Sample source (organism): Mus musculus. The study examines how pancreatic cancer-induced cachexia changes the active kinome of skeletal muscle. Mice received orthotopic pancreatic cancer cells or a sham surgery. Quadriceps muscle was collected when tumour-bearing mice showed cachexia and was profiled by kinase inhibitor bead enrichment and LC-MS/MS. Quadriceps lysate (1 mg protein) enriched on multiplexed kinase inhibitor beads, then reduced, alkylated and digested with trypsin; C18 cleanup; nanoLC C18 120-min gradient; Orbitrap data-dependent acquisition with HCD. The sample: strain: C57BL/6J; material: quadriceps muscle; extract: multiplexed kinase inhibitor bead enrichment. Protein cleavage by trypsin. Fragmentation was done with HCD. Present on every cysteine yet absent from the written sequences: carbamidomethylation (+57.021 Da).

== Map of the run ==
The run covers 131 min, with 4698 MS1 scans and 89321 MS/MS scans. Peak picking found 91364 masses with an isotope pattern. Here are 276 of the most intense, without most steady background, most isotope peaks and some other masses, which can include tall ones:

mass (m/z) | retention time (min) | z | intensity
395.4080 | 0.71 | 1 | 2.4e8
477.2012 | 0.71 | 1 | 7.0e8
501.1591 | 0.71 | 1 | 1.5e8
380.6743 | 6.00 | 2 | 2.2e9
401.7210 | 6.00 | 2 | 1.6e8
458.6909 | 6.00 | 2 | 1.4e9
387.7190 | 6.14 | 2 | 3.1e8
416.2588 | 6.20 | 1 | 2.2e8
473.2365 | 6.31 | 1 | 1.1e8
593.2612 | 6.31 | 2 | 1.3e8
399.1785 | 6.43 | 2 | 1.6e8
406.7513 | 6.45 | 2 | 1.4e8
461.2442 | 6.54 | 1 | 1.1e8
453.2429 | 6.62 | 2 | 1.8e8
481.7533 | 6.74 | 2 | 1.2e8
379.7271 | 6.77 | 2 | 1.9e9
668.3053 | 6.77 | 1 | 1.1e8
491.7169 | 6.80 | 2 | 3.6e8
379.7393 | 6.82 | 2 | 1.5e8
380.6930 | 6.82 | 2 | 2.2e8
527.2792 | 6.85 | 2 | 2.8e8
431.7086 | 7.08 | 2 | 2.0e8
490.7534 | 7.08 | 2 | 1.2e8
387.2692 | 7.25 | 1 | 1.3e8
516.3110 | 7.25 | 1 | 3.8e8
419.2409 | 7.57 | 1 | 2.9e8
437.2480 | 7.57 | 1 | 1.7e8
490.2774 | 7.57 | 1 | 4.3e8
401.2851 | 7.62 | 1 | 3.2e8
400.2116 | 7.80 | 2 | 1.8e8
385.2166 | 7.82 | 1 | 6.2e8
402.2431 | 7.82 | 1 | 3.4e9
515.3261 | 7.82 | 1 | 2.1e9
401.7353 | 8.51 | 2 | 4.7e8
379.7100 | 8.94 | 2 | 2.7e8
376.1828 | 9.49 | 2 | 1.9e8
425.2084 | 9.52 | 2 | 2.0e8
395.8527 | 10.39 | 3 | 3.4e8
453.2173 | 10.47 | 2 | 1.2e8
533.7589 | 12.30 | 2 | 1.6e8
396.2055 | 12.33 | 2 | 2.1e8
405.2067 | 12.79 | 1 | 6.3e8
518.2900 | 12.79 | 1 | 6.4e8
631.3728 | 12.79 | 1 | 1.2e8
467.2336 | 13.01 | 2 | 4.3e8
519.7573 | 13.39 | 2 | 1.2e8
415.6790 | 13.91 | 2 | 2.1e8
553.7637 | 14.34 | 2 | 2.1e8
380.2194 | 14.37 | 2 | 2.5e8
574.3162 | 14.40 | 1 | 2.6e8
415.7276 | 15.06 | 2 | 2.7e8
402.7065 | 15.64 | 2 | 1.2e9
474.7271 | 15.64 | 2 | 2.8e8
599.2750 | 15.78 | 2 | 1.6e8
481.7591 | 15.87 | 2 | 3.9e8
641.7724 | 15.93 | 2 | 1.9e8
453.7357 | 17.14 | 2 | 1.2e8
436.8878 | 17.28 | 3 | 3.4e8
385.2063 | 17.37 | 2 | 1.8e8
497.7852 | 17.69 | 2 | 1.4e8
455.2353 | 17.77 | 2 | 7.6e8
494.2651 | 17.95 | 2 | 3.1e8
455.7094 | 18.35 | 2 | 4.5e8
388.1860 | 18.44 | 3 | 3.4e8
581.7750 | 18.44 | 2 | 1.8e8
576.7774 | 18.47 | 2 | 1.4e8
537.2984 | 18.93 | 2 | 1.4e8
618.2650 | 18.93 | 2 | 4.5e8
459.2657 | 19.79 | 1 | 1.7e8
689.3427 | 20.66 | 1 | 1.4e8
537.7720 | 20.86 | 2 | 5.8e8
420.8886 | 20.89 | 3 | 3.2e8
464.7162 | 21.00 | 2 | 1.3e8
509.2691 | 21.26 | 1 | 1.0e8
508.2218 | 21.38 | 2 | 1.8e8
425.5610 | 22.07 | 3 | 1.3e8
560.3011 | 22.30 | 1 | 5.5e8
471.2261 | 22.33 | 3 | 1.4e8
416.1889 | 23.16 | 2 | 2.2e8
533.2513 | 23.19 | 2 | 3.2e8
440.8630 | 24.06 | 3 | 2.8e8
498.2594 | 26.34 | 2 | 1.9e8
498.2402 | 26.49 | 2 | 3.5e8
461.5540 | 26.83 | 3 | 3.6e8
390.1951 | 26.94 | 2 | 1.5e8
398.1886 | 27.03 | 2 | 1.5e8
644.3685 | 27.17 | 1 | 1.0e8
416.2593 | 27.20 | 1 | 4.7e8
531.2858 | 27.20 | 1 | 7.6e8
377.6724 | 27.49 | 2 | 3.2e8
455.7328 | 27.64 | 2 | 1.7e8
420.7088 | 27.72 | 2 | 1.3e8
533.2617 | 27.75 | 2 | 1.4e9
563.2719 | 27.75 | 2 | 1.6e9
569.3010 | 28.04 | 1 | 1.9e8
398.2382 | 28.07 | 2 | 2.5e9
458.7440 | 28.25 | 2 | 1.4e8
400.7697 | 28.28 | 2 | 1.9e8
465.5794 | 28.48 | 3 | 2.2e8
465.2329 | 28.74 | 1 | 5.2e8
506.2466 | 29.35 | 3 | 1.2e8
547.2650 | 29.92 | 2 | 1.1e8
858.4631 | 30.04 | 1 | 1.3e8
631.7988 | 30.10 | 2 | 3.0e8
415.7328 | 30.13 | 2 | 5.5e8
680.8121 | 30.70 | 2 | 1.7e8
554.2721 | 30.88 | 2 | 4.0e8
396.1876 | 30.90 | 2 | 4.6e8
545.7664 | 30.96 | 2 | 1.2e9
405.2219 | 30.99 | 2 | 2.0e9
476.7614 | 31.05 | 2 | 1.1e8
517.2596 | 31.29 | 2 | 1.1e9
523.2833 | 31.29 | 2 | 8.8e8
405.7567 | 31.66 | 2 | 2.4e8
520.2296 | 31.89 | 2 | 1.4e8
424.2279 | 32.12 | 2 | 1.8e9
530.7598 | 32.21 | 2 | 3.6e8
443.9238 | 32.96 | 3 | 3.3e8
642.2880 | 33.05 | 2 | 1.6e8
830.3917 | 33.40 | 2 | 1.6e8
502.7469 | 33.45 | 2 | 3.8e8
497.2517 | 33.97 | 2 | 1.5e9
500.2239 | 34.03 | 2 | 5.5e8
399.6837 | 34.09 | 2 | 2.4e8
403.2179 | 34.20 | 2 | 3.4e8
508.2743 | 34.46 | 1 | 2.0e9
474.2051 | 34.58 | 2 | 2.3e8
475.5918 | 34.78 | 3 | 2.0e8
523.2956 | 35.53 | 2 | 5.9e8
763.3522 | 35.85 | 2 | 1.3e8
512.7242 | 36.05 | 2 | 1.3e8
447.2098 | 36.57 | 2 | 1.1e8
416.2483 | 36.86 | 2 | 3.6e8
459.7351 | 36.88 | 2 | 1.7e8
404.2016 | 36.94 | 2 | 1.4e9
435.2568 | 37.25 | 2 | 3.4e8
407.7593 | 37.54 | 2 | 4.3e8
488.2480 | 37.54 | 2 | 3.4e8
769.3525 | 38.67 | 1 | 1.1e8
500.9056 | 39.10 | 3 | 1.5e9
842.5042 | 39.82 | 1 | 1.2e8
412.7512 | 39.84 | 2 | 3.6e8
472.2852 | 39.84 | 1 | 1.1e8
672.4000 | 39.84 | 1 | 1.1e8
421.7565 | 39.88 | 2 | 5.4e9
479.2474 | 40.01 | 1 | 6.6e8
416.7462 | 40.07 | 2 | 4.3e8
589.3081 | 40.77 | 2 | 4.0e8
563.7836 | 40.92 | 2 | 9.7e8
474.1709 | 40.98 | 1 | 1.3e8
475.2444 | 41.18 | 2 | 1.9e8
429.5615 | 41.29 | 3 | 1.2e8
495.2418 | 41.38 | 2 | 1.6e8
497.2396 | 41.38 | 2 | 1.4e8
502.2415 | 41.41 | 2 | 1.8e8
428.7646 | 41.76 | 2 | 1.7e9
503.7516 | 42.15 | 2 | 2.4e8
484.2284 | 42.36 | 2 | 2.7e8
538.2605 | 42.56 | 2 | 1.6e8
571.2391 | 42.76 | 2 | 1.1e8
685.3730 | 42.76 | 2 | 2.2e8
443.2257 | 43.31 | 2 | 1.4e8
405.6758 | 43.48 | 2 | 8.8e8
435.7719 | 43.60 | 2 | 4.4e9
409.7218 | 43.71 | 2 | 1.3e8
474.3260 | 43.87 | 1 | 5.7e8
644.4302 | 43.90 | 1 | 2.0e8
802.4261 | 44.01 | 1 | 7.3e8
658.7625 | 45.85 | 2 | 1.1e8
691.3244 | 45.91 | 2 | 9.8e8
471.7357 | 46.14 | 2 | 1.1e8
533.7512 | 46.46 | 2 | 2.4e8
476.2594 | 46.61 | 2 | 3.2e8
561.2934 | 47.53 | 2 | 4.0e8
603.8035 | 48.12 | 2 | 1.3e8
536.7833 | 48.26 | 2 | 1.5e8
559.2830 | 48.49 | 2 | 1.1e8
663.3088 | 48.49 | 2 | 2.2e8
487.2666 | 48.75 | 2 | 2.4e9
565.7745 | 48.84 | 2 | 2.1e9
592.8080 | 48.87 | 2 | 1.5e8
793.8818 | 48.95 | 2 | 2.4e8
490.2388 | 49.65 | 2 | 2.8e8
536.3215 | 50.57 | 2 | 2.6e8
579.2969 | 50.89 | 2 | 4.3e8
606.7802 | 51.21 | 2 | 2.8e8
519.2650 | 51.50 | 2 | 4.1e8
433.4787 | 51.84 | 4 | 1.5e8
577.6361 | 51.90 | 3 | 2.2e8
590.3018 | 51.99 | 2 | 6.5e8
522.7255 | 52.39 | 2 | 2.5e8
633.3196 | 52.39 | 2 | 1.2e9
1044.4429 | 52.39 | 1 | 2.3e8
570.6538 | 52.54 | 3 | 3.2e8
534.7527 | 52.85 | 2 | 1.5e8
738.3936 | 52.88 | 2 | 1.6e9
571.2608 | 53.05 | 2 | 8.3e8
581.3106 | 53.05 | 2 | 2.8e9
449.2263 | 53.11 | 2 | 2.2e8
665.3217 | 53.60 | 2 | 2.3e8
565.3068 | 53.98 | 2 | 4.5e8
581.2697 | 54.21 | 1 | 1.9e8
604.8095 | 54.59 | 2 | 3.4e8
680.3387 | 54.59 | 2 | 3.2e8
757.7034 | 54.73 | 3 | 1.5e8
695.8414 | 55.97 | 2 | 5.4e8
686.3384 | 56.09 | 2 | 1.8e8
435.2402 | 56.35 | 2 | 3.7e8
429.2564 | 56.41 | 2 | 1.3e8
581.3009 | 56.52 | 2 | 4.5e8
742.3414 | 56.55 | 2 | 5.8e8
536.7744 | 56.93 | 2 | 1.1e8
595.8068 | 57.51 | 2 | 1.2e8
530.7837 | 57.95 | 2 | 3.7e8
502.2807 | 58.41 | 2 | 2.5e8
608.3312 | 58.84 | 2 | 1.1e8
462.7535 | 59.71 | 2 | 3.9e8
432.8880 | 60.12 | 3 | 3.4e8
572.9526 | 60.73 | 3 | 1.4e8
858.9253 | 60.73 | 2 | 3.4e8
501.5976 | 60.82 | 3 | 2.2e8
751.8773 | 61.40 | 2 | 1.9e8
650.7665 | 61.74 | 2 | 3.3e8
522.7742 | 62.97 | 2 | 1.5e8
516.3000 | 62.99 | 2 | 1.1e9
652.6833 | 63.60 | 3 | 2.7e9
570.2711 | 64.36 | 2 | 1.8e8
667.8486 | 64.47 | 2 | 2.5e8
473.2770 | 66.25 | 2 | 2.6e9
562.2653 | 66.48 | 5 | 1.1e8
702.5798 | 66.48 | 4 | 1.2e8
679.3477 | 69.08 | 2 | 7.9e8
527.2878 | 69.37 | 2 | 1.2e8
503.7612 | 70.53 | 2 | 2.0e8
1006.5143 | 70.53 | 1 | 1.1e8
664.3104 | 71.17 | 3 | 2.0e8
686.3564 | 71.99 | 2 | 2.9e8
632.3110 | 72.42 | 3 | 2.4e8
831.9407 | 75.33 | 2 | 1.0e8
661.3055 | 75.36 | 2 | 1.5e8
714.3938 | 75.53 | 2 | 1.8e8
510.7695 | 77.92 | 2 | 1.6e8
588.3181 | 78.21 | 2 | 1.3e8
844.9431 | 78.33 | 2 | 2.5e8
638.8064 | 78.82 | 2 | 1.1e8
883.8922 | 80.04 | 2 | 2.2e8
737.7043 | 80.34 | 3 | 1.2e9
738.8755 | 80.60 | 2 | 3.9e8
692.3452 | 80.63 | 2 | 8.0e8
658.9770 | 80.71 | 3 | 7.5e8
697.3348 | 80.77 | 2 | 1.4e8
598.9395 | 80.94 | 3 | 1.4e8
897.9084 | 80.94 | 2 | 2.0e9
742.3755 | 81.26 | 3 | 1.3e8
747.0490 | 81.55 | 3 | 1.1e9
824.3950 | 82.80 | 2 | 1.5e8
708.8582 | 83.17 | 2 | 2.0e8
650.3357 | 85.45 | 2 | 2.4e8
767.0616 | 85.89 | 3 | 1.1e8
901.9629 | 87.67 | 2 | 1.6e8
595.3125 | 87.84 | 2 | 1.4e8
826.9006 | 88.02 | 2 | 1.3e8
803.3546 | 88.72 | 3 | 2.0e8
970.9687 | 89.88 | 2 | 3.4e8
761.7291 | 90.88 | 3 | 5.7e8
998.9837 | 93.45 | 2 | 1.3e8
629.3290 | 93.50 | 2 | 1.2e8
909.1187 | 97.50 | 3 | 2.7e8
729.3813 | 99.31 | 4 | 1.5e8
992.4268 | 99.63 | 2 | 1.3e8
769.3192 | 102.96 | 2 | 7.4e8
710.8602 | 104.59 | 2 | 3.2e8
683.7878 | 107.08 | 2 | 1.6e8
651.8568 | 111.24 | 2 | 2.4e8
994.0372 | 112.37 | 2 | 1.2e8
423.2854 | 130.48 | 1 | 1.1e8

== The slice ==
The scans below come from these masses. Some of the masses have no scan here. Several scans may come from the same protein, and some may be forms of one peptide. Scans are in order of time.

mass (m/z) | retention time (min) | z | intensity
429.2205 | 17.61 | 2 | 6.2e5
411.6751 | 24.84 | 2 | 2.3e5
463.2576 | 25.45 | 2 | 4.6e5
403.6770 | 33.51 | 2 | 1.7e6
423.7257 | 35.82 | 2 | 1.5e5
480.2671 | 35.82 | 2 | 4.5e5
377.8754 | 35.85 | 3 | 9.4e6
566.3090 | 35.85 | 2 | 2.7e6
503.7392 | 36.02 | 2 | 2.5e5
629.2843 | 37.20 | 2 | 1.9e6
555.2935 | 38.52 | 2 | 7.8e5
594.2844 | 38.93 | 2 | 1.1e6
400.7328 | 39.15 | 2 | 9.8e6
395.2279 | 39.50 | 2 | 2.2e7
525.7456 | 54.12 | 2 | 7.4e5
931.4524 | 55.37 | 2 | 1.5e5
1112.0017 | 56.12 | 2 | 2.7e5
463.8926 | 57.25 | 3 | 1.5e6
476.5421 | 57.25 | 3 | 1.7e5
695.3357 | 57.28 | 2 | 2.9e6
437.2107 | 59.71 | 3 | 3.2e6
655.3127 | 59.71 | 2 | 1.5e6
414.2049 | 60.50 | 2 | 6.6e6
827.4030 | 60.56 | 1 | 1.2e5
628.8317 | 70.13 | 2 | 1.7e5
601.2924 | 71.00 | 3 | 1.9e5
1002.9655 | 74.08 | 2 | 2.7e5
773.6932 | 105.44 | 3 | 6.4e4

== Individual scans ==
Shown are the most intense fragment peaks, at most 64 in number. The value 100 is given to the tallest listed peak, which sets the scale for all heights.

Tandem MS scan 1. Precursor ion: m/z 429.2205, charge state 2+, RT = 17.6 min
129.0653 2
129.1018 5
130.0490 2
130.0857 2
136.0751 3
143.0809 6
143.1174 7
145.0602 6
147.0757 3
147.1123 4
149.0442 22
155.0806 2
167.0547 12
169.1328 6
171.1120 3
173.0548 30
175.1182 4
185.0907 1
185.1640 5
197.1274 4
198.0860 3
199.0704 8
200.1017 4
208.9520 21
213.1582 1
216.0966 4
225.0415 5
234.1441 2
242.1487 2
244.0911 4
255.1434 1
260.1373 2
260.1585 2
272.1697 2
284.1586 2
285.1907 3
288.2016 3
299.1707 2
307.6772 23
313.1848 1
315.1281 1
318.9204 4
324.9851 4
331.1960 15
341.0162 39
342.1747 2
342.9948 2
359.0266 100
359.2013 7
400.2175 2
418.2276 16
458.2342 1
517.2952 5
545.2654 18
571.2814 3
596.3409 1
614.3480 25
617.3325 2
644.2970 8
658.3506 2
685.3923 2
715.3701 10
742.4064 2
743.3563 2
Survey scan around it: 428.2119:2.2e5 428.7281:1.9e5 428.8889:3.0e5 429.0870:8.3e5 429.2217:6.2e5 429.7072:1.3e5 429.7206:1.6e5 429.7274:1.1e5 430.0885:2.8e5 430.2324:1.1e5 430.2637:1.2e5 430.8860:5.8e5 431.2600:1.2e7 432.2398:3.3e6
Hits:
1. N[+0.9840]GAPVSPSK: 99%
From: Myomesin-1 (Myom1, Q62234)
Assigned peaks:
147.1123: y1
234.1441: y2
331.1960: y3
418.2276: y4
517.2952: y5
614.3480: y6
307.6772: y6^2
742.4064: y8
173.0548: b2
244.0911: b3
129.1018: y1-H2O
130.0857: y1-NH3
313.1848: y3-H2O
400.2175: y4-H2O
596.3409: y6-H2O
145.0602: a2
216.0966: a3
284.1586: int. PVS

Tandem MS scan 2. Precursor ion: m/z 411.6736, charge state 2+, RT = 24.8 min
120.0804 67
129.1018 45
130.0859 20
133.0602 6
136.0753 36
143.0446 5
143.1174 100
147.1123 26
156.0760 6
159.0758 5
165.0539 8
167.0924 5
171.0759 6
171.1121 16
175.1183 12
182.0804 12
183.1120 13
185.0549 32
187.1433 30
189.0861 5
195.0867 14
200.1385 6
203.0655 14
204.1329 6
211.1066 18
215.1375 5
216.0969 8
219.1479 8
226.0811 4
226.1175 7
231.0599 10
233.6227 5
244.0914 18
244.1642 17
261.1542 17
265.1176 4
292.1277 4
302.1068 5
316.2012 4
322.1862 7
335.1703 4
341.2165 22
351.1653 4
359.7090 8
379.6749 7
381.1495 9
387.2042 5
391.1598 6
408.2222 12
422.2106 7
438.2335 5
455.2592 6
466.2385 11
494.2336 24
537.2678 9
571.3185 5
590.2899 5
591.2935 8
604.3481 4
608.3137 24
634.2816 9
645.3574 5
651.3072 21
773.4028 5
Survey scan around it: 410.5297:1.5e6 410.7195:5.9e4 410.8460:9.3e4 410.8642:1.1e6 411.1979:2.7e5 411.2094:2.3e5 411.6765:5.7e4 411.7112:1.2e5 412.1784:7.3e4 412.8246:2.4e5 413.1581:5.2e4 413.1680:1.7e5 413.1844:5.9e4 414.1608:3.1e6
Hits:
1. GHEGIM[+15.9949]Y: 65%
2. none of these: 35%
From: Myomesin-1 (Myom1, Q62234), if the peptide is right
Assigned peaks:
182.0804: y1
195.0867: b2
381.1495: b4
494.2336: b5
265.1176: y2-CH4SO
167.0924: a2
466.2385: a5
379.6749: prec-CH4SO^2
136.0753: immonium Y

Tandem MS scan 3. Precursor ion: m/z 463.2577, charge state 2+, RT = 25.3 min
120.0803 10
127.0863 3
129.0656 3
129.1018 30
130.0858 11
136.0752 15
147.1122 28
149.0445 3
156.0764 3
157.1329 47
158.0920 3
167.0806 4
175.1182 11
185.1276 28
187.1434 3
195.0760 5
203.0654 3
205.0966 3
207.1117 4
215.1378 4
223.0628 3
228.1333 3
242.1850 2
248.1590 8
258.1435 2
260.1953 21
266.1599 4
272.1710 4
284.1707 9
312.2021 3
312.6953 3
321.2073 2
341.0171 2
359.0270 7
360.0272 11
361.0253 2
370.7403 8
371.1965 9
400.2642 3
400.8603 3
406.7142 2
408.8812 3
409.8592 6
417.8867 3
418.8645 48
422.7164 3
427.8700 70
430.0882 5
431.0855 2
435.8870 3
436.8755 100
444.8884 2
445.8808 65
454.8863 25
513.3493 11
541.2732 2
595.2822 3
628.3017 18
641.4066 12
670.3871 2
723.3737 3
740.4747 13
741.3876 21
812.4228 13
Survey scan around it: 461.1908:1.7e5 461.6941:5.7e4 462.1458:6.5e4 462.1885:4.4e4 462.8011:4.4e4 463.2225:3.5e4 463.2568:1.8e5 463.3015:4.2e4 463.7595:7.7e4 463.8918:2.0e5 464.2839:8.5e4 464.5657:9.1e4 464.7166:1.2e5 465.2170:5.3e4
Hits:
1. LALSQEHK: 99%
From: Myomesin-1 (Myom1, Q62234)
Assigned peaks:
147.1122: y1
284.1707: y2
541.2732: y4
628.3017: y5
741.3876: y6
371.1965: y6^2
812.4228: y7
406.7142: y7^2
185.1276: b2
129.1018: y1-H2O
130.0858: y1-NH3
266.1599: y2-H2O
723.3737: y6-H2O
157.1329: a2

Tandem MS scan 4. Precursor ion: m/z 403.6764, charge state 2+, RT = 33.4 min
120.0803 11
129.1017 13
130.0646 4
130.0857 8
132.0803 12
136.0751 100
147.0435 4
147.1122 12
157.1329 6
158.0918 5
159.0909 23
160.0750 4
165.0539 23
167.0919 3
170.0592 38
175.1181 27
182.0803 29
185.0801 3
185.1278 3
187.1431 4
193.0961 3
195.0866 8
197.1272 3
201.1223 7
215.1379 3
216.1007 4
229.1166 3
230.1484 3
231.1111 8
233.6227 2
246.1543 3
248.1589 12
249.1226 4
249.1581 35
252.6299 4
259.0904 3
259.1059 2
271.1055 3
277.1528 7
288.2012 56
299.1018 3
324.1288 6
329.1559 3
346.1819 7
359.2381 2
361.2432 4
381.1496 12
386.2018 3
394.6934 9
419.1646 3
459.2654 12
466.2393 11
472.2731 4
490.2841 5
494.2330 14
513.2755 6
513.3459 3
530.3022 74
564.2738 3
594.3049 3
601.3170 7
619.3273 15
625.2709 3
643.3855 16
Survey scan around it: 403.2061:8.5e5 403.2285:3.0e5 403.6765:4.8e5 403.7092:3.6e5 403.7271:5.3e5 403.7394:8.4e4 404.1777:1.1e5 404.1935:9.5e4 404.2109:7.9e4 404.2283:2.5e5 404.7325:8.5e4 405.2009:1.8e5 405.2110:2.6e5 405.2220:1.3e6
Hits:
1. GHEGIMY: 55%
2. none of these: 45%
From: Myomesin-1 (Myom1, Q62234), if the peptide is right
Assigned peaks:
182.0803: y1
195.0866: b2
324.1288: b3
381.1496: b4
494.2330: b5
625.2709: b6
167.0919: a2
466.2393: a5
136.0751: immonium Y

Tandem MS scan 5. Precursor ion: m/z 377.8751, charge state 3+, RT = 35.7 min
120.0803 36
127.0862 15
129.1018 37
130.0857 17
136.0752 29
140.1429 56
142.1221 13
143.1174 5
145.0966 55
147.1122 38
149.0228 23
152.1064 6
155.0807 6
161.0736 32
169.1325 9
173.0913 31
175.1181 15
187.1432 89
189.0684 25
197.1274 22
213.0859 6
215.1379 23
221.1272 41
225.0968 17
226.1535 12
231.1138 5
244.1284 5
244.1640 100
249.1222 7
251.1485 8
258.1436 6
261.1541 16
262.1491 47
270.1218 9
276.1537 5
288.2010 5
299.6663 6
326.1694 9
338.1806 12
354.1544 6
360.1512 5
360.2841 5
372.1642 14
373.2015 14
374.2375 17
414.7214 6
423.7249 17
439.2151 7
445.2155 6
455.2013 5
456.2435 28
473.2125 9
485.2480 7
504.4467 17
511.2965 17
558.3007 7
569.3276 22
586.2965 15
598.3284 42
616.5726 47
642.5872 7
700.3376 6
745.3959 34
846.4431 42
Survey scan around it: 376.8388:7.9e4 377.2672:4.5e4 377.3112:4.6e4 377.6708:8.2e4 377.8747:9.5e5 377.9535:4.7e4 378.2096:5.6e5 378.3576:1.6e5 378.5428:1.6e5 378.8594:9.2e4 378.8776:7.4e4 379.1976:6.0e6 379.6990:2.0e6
Hits:
1. ATLTFSHLNK: 99%
From: Myomesin-1 (Myom1, Q62234)
Assigned peaks:
147.1122: y1
261.1541: y2
374.2375: y3
511.2965: y4
598.3284: y5
299.6663: y5^2
745.3959: y6
373.2015: y6^2
846.4431: y7
423.7249: y7^2
173.0913: b2
129.1018: y1-H2O
130.0857: y1-NH3
244.1284: y2-NH3
414.7214: y7-H2O^2
155.0807: b2-H2O
145.0966: a2
338.1806: int. SHL
354.1544: int. FSH-H2O
372.1642: int. FSH
473.2125: int. TFSH
485.2480: int. FSHL
120.0803: immonium F

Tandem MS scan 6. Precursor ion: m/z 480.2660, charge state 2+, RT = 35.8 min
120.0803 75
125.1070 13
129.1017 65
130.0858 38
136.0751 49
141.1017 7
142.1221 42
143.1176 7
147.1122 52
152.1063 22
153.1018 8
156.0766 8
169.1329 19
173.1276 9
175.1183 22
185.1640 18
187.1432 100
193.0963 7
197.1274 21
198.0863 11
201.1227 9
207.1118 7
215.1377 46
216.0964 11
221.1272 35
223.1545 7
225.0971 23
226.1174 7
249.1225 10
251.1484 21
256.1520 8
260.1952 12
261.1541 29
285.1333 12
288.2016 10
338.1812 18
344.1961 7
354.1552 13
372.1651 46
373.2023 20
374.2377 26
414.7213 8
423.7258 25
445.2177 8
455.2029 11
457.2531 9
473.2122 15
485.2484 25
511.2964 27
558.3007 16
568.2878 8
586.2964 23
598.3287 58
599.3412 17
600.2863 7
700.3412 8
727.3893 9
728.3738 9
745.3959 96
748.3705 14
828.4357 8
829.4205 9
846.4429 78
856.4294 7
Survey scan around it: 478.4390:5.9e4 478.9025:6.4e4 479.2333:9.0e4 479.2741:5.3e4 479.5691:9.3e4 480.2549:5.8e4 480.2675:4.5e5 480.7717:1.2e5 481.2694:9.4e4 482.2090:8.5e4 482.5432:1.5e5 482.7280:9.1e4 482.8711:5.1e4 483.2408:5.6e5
Compared with scan 5, this peptide measures about 172.09 Da lighter. The two peak together, so the shorter may have broken off the longer in the ion source. Recurring here: that scan's y2, y3, y4, y5, y6, y6^2, y7 and y7^2.
Hits:
1. LTFSHLNK: 99%
From: Myomesin-1 (Myom1, Q62234)
Assigned peaks:
147.1122: y1
261.1541: y2
374.2377: y3
511.2964: y4
256.1520: y4^2
598.3287: y5
745.3959: y6
373.2023: y6^2
846.4429: y7
423.7258: y7^2
215.1377: b2
586.2964: b5
129.1017: y1-H2O
130.0858: y1-NH3
727.3893: y6-H2O
728.3738: y6-NH3
828.4357: y7-H2O
829.4205: y7-NH3
414.7213: y7-H2O^2
197.1274: b2-H2O
344.1961: b3-H2O
568.2878: b5-H2O
187.1432: a2
558.3007: a5
221.1272: int. TF-CO
223.1545: int. HL-CO
225.0971: int. SH
249.1225: int. TF
251.1484: int. HL
338.1812: int. SHL
354.1552: int. FSH-H2O
372.1651: int. FSH
473.2122: int. TFSH
485.2484: int. FSHL
120.0803: immonium F

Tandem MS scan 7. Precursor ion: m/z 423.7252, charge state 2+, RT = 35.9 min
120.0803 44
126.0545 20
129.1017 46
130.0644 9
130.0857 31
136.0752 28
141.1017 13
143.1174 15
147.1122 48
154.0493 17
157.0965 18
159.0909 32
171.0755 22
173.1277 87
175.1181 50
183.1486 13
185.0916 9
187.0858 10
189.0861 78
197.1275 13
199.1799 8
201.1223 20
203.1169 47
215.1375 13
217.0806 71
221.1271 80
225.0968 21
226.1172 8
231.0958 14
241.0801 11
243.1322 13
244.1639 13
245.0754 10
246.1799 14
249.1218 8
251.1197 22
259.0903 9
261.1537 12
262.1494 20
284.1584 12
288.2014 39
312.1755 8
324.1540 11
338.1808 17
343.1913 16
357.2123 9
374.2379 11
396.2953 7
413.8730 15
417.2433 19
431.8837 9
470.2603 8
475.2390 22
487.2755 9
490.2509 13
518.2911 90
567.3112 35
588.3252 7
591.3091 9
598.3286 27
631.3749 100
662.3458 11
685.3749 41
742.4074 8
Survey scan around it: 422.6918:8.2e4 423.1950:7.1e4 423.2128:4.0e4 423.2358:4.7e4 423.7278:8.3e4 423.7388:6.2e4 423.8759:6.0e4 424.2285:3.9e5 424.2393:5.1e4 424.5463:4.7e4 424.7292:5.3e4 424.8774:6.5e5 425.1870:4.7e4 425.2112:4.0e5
Hits: no peptide assigned

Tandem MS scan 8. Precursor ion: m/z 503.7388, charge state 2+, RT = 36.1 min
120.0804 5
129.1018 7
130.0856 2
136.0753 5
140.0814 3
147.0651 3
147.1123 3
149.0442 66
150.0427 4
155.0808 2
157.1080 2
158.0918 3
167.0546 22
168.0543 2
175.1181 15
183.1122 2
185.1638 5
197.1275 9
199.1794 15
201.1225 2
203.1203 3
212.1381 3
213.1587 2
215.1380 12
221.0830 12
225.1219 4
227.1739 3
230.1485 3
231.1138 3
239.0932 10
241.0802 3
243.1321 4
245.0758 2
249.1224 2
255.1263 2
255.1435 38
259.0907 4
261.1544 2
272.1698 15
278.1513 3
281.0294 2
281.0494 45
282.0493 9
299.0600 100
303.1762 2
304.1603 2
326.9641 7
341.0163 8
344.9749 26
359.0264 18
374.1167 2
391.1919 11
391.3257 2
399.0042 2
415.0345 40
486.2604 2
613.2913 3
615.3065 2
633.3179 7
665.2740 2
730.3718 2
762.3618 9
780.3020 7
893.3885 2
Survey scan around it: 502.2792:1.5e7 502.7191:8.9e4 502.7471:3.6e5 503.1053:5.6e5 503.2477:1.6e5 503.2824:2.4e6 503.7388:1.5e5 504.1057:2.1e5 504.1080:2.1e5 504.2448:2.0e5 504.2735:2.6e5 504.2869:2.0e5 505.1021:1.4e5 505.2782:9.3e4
Hits:
1. LIDEEEMK: 75%
2. none of these: 25%
From: Myomesin-1 (Myom1, Q62234), if the peptide is right
Assigned peaks:
147.1123: y1
278.1513: y2
665.2740: y5
780.3020: y6
893.3885: y7
227.1739: b2
129.1018: y1-H2O
130.0856: y1-NH3
199.1794: a2

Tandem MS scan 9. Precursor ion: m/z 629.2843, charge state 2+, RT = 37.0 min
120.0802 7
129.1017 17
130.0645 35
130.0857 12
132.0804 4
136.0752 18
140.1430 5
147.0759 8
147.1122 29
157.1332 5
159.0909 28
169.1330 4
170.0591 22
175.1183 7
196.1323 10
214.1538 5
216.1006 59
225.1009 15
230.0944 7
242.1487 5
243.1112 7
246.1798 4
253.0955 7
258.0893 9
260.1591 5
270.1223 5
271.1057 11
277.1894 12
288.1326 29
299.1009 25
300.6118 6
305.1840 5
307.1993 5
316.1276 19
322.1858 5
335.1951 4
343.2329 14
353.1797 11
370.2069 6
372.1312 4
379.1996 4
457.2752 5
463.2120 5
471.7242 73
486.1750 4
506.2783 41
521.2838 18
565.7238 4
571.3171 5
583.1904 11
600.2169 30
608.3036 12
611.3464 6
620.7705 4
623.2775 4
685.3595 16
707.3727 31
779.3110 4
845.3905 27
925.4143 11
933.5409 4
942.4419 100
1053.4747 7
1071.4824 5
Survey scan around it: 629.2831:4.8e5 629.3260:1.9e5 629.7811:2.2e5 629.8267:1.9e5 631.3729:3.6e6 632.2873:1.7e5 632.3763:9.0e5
Hits:
1. WEPCNNNPVK: 99%
From: Myomesin-1 (Myom1, Q62234)
Assigned peaks:
147.1122: y1
246.1798: y2
343.2329: y3
457.2752: y4
571.3171: y5
685.3595: y6
845.3905: y7
942.4419: y8
471.7242: y8^2
1071.4824: y9
316.1276: b2
129.1017: y1-H2O
130.0857: y1-NH3
925.4143: y8-NH3
463.2120: y8-NH3^2
1053.4747: y9-H2O
288.1326: a2
620.7705: prec-NH3^2
230.0944: int. PC-CO
258.0893: int. PC
372.1312: int. PCN
486.1750: int. PCNN
600.2169: int. PCNNN
159.0909: immonium W

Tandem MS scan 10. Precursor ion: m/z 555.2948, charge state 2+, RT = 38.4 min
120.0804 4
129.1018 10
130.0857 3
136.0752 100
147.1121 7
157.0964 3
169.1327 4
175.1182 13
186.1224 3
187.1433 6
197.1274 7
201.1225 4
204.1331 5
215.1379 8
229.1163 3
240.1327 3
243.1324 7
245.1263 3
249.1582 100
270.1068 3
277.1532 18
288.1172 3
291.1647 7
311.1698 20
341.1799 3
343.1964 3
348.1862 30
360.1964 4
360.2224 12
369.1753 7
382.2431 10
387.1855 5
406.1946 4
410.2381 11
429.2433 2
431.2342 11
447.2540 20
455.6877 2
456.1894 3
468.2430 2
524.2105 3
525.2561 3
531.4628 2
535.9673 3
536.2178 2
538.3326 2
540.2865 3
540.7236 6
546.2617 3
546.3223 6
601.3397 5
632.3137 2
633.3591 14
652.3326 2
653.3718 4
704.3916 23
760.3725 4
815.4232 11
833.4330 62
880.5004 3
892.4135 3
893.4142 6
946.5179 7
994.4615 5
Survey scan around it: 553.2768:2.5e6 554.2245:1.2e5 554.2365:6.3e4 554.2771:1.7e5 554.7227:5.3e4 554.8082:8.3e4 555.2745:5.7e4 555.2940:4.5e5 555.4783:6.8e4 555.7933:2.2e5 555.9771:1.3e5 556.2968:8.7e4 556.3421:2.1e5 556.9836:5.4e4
Hits:
1. YIEASVVGSGK: 99%
From: Myomesin-1 (Myom1, Q62234)
Assigned peaks:
147.1121: y1
204.1331: y2
291.1647: y3
348.1862: y4
447.2540: y5
546.3223: y6
633.3591: y7
704.3916: y8
833.4330: y9
946.5179: y10
277.1532: b2
406.1946: b3
129.1018: y1-H2O
130.0857: y1-NH3
186.1224: y2-H2O
429.2433: y5-H2O
815.4232: y9-H2O
249.1582: a2
157.0964: int. VG
215.1379: int. IE-CO
243.1324: int. IE
270.1068: int. EAS-H2O
288.1172: int. EAS
343.1964: int. SVVG
387.1855: int. EASV
136.0752: immonium Y

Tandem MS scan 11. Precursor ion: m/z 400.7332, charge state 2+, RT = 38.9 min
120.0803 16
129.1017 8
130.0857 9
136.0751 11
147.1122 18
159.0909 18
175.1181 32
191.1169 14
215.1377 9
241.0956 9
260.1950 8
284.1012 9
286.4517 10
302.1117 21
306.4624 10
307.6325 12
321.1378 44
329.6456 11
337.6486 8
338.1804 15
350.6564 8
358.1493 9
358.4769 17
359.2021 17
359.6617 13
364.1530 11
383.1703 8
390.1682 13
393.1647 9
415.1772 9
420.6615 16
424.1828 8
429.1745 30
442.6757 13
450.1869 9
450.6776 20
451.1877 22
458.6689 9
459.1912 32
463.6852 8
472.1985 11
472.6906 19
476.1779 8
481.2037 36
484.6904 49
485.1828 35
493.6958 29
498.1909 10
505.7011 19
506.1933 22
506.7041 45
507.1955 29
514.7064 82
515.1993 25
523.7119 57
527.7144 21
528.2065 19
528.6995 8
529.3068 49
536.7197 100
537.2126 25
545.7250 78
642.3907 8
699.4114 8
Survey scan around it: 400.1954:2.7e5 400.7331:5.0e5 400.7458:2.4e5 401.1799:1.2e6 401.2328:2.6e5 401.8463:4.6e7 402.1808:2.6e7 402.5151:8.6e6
Hits:
1. TGIGLPSR: 90%
From: Myomesin-1 (Myom1, Q62234)
Assigned peaks:
175.1181: y1
359.2021: y3
529.3068: y5
642.3907: y6
699.4114: y7

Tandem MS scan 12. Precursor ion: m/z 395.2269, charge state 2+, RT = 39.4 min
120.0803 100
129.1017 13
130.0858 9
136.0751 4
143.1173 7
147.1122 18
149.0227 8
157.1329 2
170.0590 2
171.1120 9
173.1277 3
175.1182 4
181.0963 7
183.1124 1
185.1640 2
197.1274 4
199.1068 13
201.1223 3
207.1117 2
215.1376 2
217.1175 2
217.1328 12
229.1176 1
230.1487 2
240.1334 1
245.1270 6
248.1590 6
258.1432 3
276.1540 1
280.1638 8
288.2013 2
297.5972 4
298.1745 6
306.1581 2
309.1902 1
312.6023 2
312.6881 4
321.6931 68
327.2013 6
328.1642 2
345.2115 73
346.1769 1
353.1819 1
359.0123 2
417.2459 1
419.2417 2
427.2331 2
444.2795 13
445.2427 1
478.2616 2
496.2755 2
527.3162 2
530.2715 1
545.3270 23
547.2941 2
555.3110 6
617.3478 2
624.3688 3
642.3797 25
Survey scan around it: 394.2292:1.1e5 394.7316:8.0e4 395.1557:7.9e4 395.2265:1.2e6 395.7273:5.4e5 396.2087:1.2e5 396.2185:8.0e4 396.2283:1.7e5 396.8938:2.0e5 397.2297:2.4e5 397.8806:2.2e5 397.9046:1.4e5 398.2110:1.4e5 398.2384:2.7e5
Hits:
1. FPTVPTK: 99%
From: Myomesin-1 (Myom1, Q62234)
Assigned peaks:
147.1122: y1
248.1590: y2
345.2115: y3
444.2795: y4
545.3270: y5
642.3797: y6
321.6931: y6^2
245.1270: b2
346.1769: b3
445.2427: b4
129.1017: y1-H2O
130.0858: y1-NH3
230.1487: y2-H2O
327.2013: y3-H2O
527.3162: y5-H2O
624.3688: y6-H2O
312.6881: y6-H2O^2
328.1642: b3-H2O
427.2331: b4-H2O
217.1328: a2
417.2459: a4
171.1120: int. PT-CO
173.1277: int. TV-CO
181.0963: int. PT-H2O
183.1124: int. TV-H2O
197.1274: int. VP
199.1068: int. PT
201.1223: int. TV
280.1638: int. PTV-H2O
298.1745: int. PTV
496.2755: int. PTVPT
120.0803: immonium F

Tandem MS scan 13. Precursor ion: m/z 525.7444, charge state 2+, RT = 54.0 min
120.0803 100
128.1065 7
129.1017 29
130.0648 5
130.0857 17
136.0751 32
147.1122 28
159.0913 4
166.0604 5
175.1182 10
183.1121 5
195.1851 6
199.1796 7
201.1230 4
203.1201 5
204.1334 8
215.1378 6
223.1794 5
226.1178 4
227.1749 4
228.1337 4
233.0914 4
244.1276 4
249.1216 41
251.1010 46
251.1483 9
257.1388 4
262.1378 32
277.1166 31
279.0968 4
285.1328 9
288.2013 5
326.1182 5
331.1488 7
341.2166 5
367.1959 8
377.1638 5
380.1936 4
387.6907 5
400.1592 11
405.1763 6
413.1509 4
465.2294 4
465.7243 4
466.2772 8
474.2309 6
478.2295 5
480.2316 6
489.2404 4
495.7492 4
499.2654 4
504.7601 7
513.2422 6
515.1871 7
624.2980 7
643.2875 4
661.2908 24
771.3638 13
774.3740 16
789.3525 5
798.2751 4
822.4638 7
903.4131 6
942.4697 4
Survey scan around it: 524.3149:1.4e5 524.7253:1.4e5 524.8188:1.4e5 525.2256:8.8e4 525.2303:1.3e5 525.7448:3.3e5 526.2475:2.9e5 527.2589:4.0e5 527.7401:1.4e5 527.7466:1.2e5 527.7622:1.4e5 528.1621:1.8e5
Hits:
1. FEIHFDDK: 99%
From: Myomesin-1 (Myom1, Q62234)
Assigned peaks:
147.1122: y1
262.1378: y2
377.1638: y3
661.2908: y5
331.1488: y5^2
774.3740: y6
387.6907: y6^2
903.4131: y7
277.1166: b2
789.3525: b6
129.1017: y1-H2O
130.0857: y1-NH3
244.1276: y2-H2O
249.1216: a2
251.1483: int. IH
257.1388: int. HF-CO
285.1328: int. HF
380.1936: int. EIH
400.1592: int. HFD
513.2422: int. IHFD
515.1871: int. HFDD
120.0803: immonium F

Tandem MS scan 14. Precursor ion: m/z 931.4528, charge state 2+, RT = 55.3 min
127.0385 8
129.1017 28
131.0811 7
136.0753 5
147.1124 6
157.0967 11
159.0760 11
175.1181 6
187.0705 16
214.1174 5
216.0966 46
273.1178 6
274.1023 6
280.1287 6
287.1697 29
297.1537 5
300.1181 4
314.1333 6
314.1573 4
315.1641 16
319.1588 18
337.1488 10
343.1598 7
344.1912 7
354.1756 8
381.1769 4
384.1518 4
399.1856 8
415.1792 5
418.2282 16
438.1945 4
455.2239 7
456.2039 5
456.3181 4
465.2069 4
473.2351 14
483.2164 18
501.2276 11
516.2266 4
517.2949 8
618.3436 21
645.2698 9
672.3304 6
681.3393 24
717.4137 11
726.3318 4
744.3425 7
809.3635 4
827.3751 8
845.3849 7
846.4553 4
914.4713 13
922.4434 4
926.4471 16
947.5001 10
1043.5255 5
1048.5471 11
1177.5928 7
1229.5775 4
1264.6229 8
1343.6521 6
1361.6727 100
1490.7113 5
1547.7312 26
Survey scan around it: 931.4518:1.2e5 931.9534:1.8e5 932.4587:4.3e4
Hits:
1. SAGVGEPSETTEVTVVGDK: 99%
From: Myomesin-1 (Myom1, Q62234)
Assigned peaks:
147.1124: y1
319.1588: y3
418.2282: y4
517.2949: y5
618.3436: y6
717.4137: y7
846.4553: y8
947.5001: y9
1048.5471: y10
1177.5928: y11
1264.6229: y12
1361.6727: y13
681.3393: y13^2
1490.7113: y14
1547.7312: y15
159.0760: b2
216.0966: b3
315.1641: b4
501.2276: b6
129.1017: y1-H2O
1343.6521: y13-H2O
672.3304: y13-H2O^2
297.1537: b4-H2O
354.1756: b5-H2O
483.2164: b6-H2O
131.0811: a2
287.1697: a4
473.2351: a6
922.4434: prec-H2O^2
157.0967: int. GV
187.0705: int. GE
214.1174: int. GVG
314.1333: int. EPS
343.1598: int. GVGE
415.1792: int. PSET
516.2266: int. PSETT
645.2698: int. PSETTE

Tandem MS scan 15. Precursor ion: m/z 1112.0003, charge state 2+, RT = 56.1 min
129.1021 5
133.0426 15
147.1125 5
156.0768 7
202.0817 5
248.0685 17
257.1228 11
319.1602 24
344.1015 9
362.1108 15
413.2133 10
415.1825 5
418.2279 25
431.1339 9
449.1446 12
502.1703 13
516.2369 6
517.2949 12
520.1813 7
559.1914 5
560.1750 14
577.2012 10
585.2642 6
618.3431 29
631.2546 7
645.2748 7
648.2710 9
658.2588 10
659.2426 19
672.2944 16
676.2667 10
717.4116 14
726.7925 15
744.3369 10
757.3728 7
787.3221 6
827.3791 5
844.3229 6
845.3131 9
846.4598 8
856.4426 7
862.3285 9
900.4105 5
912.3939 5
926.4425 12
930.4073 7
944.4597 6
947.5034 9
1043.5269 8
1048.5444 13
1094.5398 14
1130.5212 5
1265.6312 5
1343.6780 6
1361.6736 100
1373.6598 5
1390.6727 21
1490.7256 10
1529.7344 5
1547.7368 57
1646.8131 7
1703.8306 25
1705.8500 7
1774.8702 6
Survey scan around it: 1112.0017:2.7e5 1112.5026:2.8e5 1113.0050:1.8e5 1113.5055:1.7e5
Compared with scan 14, the neutral mass is about 361.09 Da heavier. Recurring here: that scan's y6, y7, y8, y9, y10, y13, y14 and y15. Moved by the same mass: scan 14's b2 to 520.1813 (b5 here), b3 to 577.2012 (b6 here), b4 to 676.2667 (b7 here), b6 to 862.3285 (b9 here).
Hits:
1. CSNSAGVGEPSETTEVTVVGDK: 99%
From: Myomesin-1 (Myom1, Q62234)
Assigned peaks:
147.1125: y1
319.1602: y3
418.2279: y4
517.2949: y5
618.3431: y6
717.4116: y7
846.4598: y8
947.5034: y9
1048.5444: y10
1361.6736: y13
1490.7256: y14
1547.7368: y15
1646.8131: y16
1703.8306: y17
1774.8702: y18
248.0685: b2
362.1108: b3
449.1446: b4
520.1813: b5
577.2012: b6
676.2667: b7
862.3285: b9
129.1021: y1-H2O
1343.6780: y13-H2O
1529.7344: y15-H2O
344.1015: b3-H2O
431.1339: b4-H2O
502.1703: b5-H2O
559.1914: b6-H2O
560.1750: b6-NH3
658.2588: b7-H2O
659.2426: b7-NH3
844.3229: b9-H2O
845.3131: b9-NH3
133.0426: a1
648.2710: a7
202.0817: int. SN
415.1825: int. PSET
645.2748: int. PSETTE

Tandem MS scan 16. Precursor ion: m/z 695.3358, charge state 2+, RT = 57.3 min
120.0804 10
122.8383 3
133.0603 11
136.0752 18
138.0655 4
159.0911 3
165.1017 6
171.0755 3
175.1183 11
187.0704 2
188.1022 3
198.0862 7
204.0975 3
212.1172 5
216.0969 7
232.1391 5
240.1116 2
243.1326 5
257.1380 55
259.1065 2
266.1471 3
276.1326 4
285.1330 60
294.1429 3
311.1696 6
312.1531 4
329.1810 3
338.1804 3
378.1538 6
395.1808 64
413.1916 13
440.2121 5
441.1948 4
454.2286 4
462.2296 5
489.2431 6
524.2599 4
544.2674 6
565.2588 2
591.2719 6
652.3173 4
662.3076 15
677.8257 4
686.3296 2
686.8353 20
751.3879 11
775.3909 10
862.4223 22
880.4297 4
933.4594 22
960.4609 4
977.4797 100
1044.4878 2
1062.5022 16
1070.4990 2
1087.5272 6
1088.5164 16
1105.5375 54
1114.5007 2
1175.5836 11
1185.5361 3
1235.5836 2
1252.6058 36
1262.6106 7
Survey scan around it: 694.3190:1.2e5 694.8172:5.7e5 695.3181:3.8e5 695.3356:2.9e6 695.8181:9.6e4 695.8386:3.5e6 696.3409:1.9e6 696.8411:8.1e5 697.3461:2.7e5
Hits:
1. HFQPEVQWYR: 99%
From: Myomesin-1 (Myom1, Q62234)
Assigned peaks:
175.1183: y1
338.1804: y2
524.2599: y3
652.3173: y4
751.3879: y5
880.4297: y6
977.4797: y7
489.2431: y7^2
1105.5375: y8
1252.6058: y9
285.1330: b2
413.1916: b3
862.4223: y6-H2O
960.4609: y7-NH3
1087.5272: y8-H2O
1088.5164: y8-NH3
544.2674: y8-H2O^2
1235.5836: y9-NH3
395.1808: b3-H2O
257.1380: a2
686.3296: prec-H2O^2
276.1326: int. FQ
454.2286: int. QPEV
120.0804: immonium F
136.0752: immonium Y
159.0911: immonium W

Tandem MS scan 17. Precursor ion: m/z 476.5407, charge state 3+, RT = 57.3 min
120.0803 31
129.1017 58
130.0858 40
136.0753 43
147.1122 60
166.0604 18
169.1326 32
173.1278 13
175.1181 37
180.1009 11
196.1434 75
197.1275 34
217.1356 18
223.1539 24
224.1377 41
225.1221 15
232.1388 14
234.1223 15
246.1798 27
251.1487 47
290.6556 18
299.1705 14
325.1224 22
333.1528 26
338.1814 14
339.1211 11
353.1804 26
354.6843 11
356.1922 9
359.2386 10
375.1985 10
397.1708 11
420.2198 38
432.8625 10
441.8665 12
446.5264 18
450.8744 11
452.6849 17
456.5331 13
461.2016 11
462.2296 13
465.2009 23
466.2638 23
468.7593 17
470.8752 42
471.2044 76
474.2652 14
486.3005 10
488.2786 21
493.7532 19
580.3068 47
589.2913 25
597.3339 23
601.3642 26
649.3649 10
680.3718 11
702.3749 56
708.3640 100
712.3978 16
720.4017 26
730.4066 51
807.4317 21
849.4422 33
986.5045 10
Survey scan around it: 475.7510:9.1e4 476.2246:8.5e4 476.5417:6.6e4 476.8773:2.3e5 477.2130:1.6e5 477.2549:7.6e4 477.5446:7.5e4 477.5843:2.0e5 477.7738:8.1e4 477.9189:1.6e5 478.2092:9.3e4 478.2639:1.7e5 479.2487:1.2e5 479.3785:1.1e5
Hits: unknown

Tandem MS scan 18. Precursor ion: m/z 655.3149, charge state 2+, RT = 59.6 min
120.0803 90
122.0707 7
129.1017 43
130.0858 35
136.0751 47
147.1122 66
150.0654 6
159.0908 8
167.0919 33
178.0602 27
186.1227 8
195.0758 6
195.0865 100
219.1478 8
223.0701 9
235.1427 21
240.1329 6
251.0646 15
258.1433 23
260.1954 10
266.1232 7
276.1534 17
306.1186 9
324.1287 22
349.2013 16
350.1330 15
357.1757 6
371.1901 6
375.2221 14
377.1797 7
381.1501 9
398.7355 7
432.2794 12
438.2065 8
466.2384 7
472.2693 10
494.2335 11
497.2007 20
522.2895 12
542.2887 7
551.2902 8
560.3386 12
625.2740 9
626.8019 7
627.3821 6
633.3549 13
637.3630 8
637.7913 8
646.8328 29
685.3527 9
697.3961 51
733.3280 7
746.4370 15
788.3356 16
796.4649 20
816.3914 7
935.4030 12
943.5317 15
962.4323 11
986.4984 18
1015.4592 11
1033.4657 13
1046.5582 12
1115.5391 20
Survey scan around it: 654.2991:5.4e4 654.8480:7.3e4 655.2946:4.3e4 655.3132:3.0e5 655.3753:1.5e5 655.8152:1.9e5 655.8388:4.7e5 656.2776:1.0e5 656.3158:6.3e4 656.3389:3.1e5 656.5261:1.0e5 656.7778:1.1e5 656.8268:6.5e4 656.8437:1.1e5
Hits:
1. GHEGIMYFVEK: 99%
From: Myomesin-1 (Myom1, Q62234)
Assigned peaks:
147.1122: y1
276.1534: y2
375.2221: y3
522.2895: y4
685.3527: y5
816.3914: y6
986.4984: y8
1115.5391: y9
626.8019: y10^2
195.0865: b2
324.1287: b3
381.1501: b4
494.2335: b5
625.2740: b6
788.3356: b7
935.4030: b8
129.1017: y1-H2O
130.0858: y1-NH3
258.1433: y2-H2O
306.1186: b3-H2O
167.0919: a2
466.2384: a5
120.0803: immonium F
136.0751: immonium Y

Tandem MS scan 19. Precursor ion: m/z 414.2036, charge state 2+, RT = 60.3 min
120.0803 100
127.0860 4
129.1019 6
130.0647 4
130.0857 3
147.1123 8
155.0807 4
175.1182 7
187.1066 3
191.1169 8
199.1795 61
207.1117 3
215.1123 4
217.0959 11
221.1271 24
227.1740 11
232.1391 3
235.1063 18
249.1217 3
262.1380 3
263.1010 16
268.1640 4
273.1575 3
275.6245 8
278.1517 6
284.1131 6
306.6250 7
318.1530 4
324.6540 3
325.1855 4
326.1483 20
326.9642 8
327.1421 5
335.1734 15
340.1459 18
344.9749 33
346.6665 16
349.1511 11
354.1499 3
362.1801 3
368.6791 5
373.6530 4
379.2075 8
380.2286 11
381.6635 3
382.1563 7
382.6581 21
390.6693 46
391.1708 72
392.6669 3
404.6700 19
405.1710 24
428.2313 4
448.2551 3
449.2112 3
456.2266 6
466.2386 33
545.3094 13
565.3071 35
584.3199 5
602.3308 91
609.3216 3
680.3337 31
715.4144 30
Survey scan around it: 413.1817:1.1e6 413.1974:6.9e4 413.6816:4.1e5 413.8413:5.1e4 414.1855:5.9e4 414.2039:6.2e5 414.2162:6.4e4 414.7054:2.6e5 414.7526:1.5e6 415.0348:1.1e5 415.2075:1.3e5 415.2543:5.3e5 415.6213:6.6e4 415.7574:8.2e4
Hits:
1. FDVSFGR: 99%
From: Myomesin-1 (Myom1, Q62234)
Assigned peaks:
175.1182: y1
232.1391: y2
379.2075: y3
466.2386: y4
565.3071: y5
680.3337: y6
263.1010: b2
215.1123: y2-NH3
362.1801: y3-NH3
235.1063: a2
120.0803: immonium F
Likely co-fragmented peptide: LLGPLGMK [z=2] - y1 147.1123, b2 227.1740, y2 278.1517, y3 335.1734, y4 448.2551, y5 545.3094, y6 602.3308, y7 715.4144

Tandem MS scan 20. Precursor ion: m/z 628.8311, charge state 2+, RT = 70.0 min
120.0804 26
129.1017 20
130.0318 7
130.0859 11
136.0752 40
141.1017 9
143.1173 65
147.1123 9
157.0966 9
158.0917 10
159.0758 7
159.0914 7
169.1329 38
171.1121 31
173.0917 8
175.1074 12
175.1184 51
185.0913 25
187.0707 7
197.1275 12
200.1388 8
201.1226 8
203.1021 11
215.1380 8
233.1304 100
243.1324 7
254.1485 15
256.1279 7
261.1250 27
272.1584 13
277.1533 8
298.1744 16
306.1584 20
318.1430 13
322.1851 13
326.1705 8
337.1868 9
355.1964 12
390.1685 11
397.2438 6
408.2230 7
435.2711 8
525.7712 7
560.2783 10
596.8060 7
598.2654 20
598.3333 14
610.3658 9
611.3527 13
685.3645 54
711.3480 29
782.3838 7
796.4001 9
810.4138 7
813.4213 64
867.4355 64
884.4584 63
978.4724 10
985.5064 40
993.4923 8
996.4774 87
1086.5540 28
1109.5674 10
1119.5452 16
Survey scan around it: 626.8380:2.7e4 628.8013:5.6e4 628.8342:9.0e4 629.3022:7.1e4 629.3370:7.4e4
Hits:
1. GLTTAQSYIFR: 99%
From: Myomesin-1 (Myom1, Q62234)
Assigned peaks:
175.1184: y1
322.1851: y2
435.2711: y3
598.3333: y4
685.3645: y5
813.4213: y6
884.4584: y7
985.5064: y8
1086.5540: y9
171.1121: b2
272.1584: b3
158.0917: y1-NH3
796.4001: y6-NH3
867.4355: y7-NH3
254.1485: b3-H2O
355.1964: b4-H2O
143.1173: a2
173.0917: int. TA
175.1074: int. TT-CO
185.0913: int. TT-H2O
197.1275: int. LT-H2O
203.1021: int. TT
215.1380: int. LT
277.1533: int. YI
120.0804: immonium F
136.0752: immonium Y

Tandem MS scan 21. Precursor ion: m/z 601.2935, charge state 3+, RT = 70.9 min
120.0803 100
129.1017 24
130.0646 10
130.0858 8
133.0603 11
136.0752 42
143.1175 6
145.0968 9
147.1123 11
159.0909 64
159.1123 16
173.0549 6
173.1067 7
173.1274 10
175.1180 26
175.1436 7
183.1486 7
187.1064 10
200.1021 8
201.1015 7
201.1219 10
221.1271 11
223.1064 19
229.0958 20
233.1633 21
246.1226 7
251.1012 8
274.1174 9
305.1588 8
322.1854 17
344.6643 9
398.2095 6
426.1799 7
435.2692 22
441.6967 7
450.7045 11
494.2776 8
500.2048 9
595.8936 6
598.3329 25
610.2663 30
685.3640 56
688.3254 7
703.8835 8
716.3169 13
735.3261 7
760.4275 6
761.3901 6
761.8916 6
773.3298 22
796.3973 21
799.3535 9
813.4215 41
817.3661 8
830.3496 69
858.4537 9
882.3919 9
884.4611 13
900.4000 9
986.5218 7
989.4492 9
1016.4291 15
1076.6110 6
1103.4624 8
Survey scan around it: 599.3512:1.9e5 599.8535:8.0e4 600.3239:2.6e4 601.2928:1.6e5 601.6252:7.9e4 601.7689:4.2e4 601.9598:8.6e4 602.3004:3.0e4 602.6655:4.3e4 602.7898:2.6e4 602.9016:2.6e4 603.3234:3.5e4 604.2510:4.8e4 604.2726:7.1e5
Compared with scan 20, this peptide measures about 545.21 Da heavier. The peaks in common include that scan's y1, y2, y3, y4, y5, y6 and y7. Shifted by that mass: scan 20's b2 to 716.3169 (b6 here), b3 to 817.3661 (b7 here).
Hits:
1. FTCHGLTTAQSYIFR: 99%
From: Myomesin-1 (Myom1, Q62234)
Assigned peaks:
175.1180: y1
322.1854: y2
435.2692: y3
598.3329: y4
685.3640: y5
813.4215: y6
884.4611: y7
716.3169: b6
817.3661: b7
989.4492: b9
305.1588: y2-NH3
796.3973: y6-NH3
398.2095: y6-H2O^2
799.3535: b7-H2O
900.4000: b8-H2O
450.7045: b8-H2O^2
221.1271: a2
688.3254: a6
200.1021: int. AQ
223.1064: int. SY-CO
251.1012: int. SY
120.0803: immonium F
136.0752: immonium Y

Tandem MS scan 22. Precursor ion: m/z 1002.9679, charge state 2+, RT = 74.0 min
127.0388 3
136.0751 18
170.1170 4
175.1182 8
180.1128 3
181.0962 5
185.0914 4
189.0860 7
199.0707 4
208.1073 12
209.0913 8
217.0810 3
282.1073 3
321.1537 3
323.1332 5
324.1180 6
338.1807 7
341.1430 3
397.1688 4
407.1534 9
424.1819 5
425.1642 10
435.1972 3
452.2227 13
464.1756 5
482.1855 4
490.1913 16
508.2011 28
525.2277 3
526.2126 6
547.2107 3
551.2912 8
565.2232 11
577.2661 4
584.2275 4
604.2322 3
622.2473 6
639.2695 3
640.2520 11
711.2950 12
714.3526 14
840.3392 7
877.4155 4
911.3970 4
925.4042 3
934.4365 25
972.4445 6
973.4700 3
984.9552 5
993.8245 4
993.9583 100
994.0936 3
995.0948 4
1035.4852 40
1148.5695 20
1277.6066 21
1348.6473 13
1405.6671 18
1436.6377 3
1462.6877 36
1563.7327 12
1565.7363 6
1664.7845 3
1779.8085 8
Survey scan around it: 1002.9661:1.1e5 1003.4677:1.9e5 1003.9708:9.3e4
Hits:
1. QPDTTGGAEITGYYVNYR: 99%
From: Myomesin-1 (Myom1, Q62234)
Assigned peaks:
175.1182: y1
338.1807: y2
452.2227: y3
551.2912: y4
714.3526: y5
877.4155: y6
934.4365: y7
1035.4852: y8
1148.5695: y9
1277.6066: y10
1348.6473: y11
1405.6671: y12
1462.6877: y13
1563.7327: y14
1664.7845: y15
1779.8085: y16
341.1430: b3
321.1537: y2-NH3
435.1972: y3-NH3
208.1073: b2-H2O
209.0913: b2-NH3
323.1332: b3-H2O
324.1180: b3-NH3
424.1819: b4-H2O
425.1642: b4-NH3
525.2277: b5-H2O
526.2126: b5-NH3
639.2695: b7-H2O
640.2520: b7-NH3
711.2950: b8-NH3
840.3392: b9-NH3
1436.6377: b14-H2O
993.9583: prec-H2O^2
189.0860: int. DT-CO
199.0707: int. DT-H2O
217.0810: int. DT
136.0751: immonium Y

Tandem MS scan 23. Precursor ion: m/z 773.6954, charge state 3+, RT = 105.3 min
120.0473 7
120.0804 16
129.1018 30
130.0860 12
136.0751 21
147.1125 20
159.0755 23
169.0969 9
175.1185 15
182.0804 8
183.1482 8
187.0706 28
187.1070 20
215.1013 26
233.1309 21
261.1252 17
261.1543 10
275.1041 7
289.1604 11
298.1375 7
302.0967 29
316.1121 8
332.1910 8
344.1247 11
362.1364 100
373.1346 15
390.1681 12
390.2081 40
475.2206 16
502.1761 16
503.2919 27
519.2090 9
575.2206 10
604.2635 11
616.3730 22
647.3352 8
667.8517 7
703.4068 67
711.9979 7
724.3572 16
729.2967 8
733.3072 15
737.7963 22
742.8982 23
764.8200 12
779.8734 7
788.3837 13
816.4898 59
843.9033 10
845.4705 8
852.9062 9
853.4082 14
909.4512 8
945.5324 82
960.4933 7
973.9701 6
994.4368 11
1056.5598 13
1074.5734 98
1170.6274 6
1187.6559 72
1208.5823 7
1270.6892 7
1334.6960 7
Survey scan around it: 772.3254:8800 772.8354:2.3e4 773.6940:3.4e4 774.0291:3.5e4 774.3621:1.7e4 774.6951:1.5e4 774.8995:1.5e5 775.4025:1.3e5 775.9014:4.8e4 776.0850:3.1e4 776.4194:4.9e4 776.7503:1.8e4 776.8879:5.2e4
Hits: no reliable match

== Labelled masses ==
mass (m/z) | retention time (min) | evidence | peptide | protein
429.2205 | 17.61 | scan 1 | N[+0.9840]GAPVSPSK | Myom1
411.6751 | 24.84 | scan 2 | GHEGIM[+15.9949]Y (uncertain) | Myom1, if the peptide is right
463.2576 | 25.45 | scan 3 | LALSQEHK | Myom1
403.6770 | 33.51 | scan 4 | GHEGIMY (uncertain) | Myom1, if the peptide is right
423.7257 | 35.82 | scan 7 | unknown | -
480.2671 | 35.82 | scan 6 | LTFSHLNK | Myom1
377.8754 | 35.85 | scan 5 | ATLTFSHLNK | Myom1
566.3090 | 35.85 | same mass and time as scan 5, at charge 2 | ATLTFSHLNK | Myom1
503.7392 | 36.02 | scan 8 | LIDEEEMK (uncertain) | Myom1, if the peptide is right
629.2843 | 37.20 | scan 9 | WEPCNNNPVK | Myom1
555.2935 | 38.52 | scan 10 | YIEASVVGSGK | Myom1
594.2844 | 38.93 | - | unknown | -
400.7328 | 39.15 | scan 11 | TGIGLPSR | Myom1
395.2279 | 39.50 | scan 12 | FPTVPTK | Myom1
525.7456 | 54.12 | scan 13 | FEIHFDDK | Myom1
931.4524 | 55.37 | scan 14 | SAGVGEPSETTEVTVVGDK | Myom1
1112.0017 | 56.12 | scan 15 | CSNSAGVGEPSETTEVTVVGDK | Myom1
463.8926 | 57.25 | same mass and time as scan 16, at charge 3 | HFQPEVQWYR | Myom1
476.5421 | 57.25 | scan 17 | unknown | -
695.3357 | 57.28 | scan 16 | HFQPEVQWYR | Myom1
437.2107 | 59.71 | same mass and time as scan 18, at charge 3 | GHEGIMYFVEK | Myom1
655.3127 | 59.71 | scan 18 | GHEGIMYFVEK | Myom1
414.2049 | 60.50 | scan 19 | FDVSFGR | Myom1
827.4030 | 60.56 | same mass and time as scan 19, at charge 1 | FDVSFGR | Myom1
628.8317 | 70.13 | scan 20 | GLTTAQSYIFR | Myom1
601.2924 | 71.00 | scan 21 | FTCHGLTTAQSYIFR | Myom1
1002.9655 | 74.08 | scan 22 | QPDTTGGAEITGYYVNYR | Myom1
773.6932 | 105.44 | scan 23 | unknown | -

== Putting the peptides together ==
- Scans 1, 3, 5, 6, 9, 10, 11, 12, 13, 14, 15, 16, 18, 19, 20, 21 and 22: 17 peptides of Myomesin-1 (Myom1, Q62234). These scans cover residues 383-397, 416-434, 445-454, 570-577, 645-655, 694-715, 752-772, 776-790, 938-955 and 1215-1229 of its 1667 residues. Scans 2, 4 and 8 may belong here too.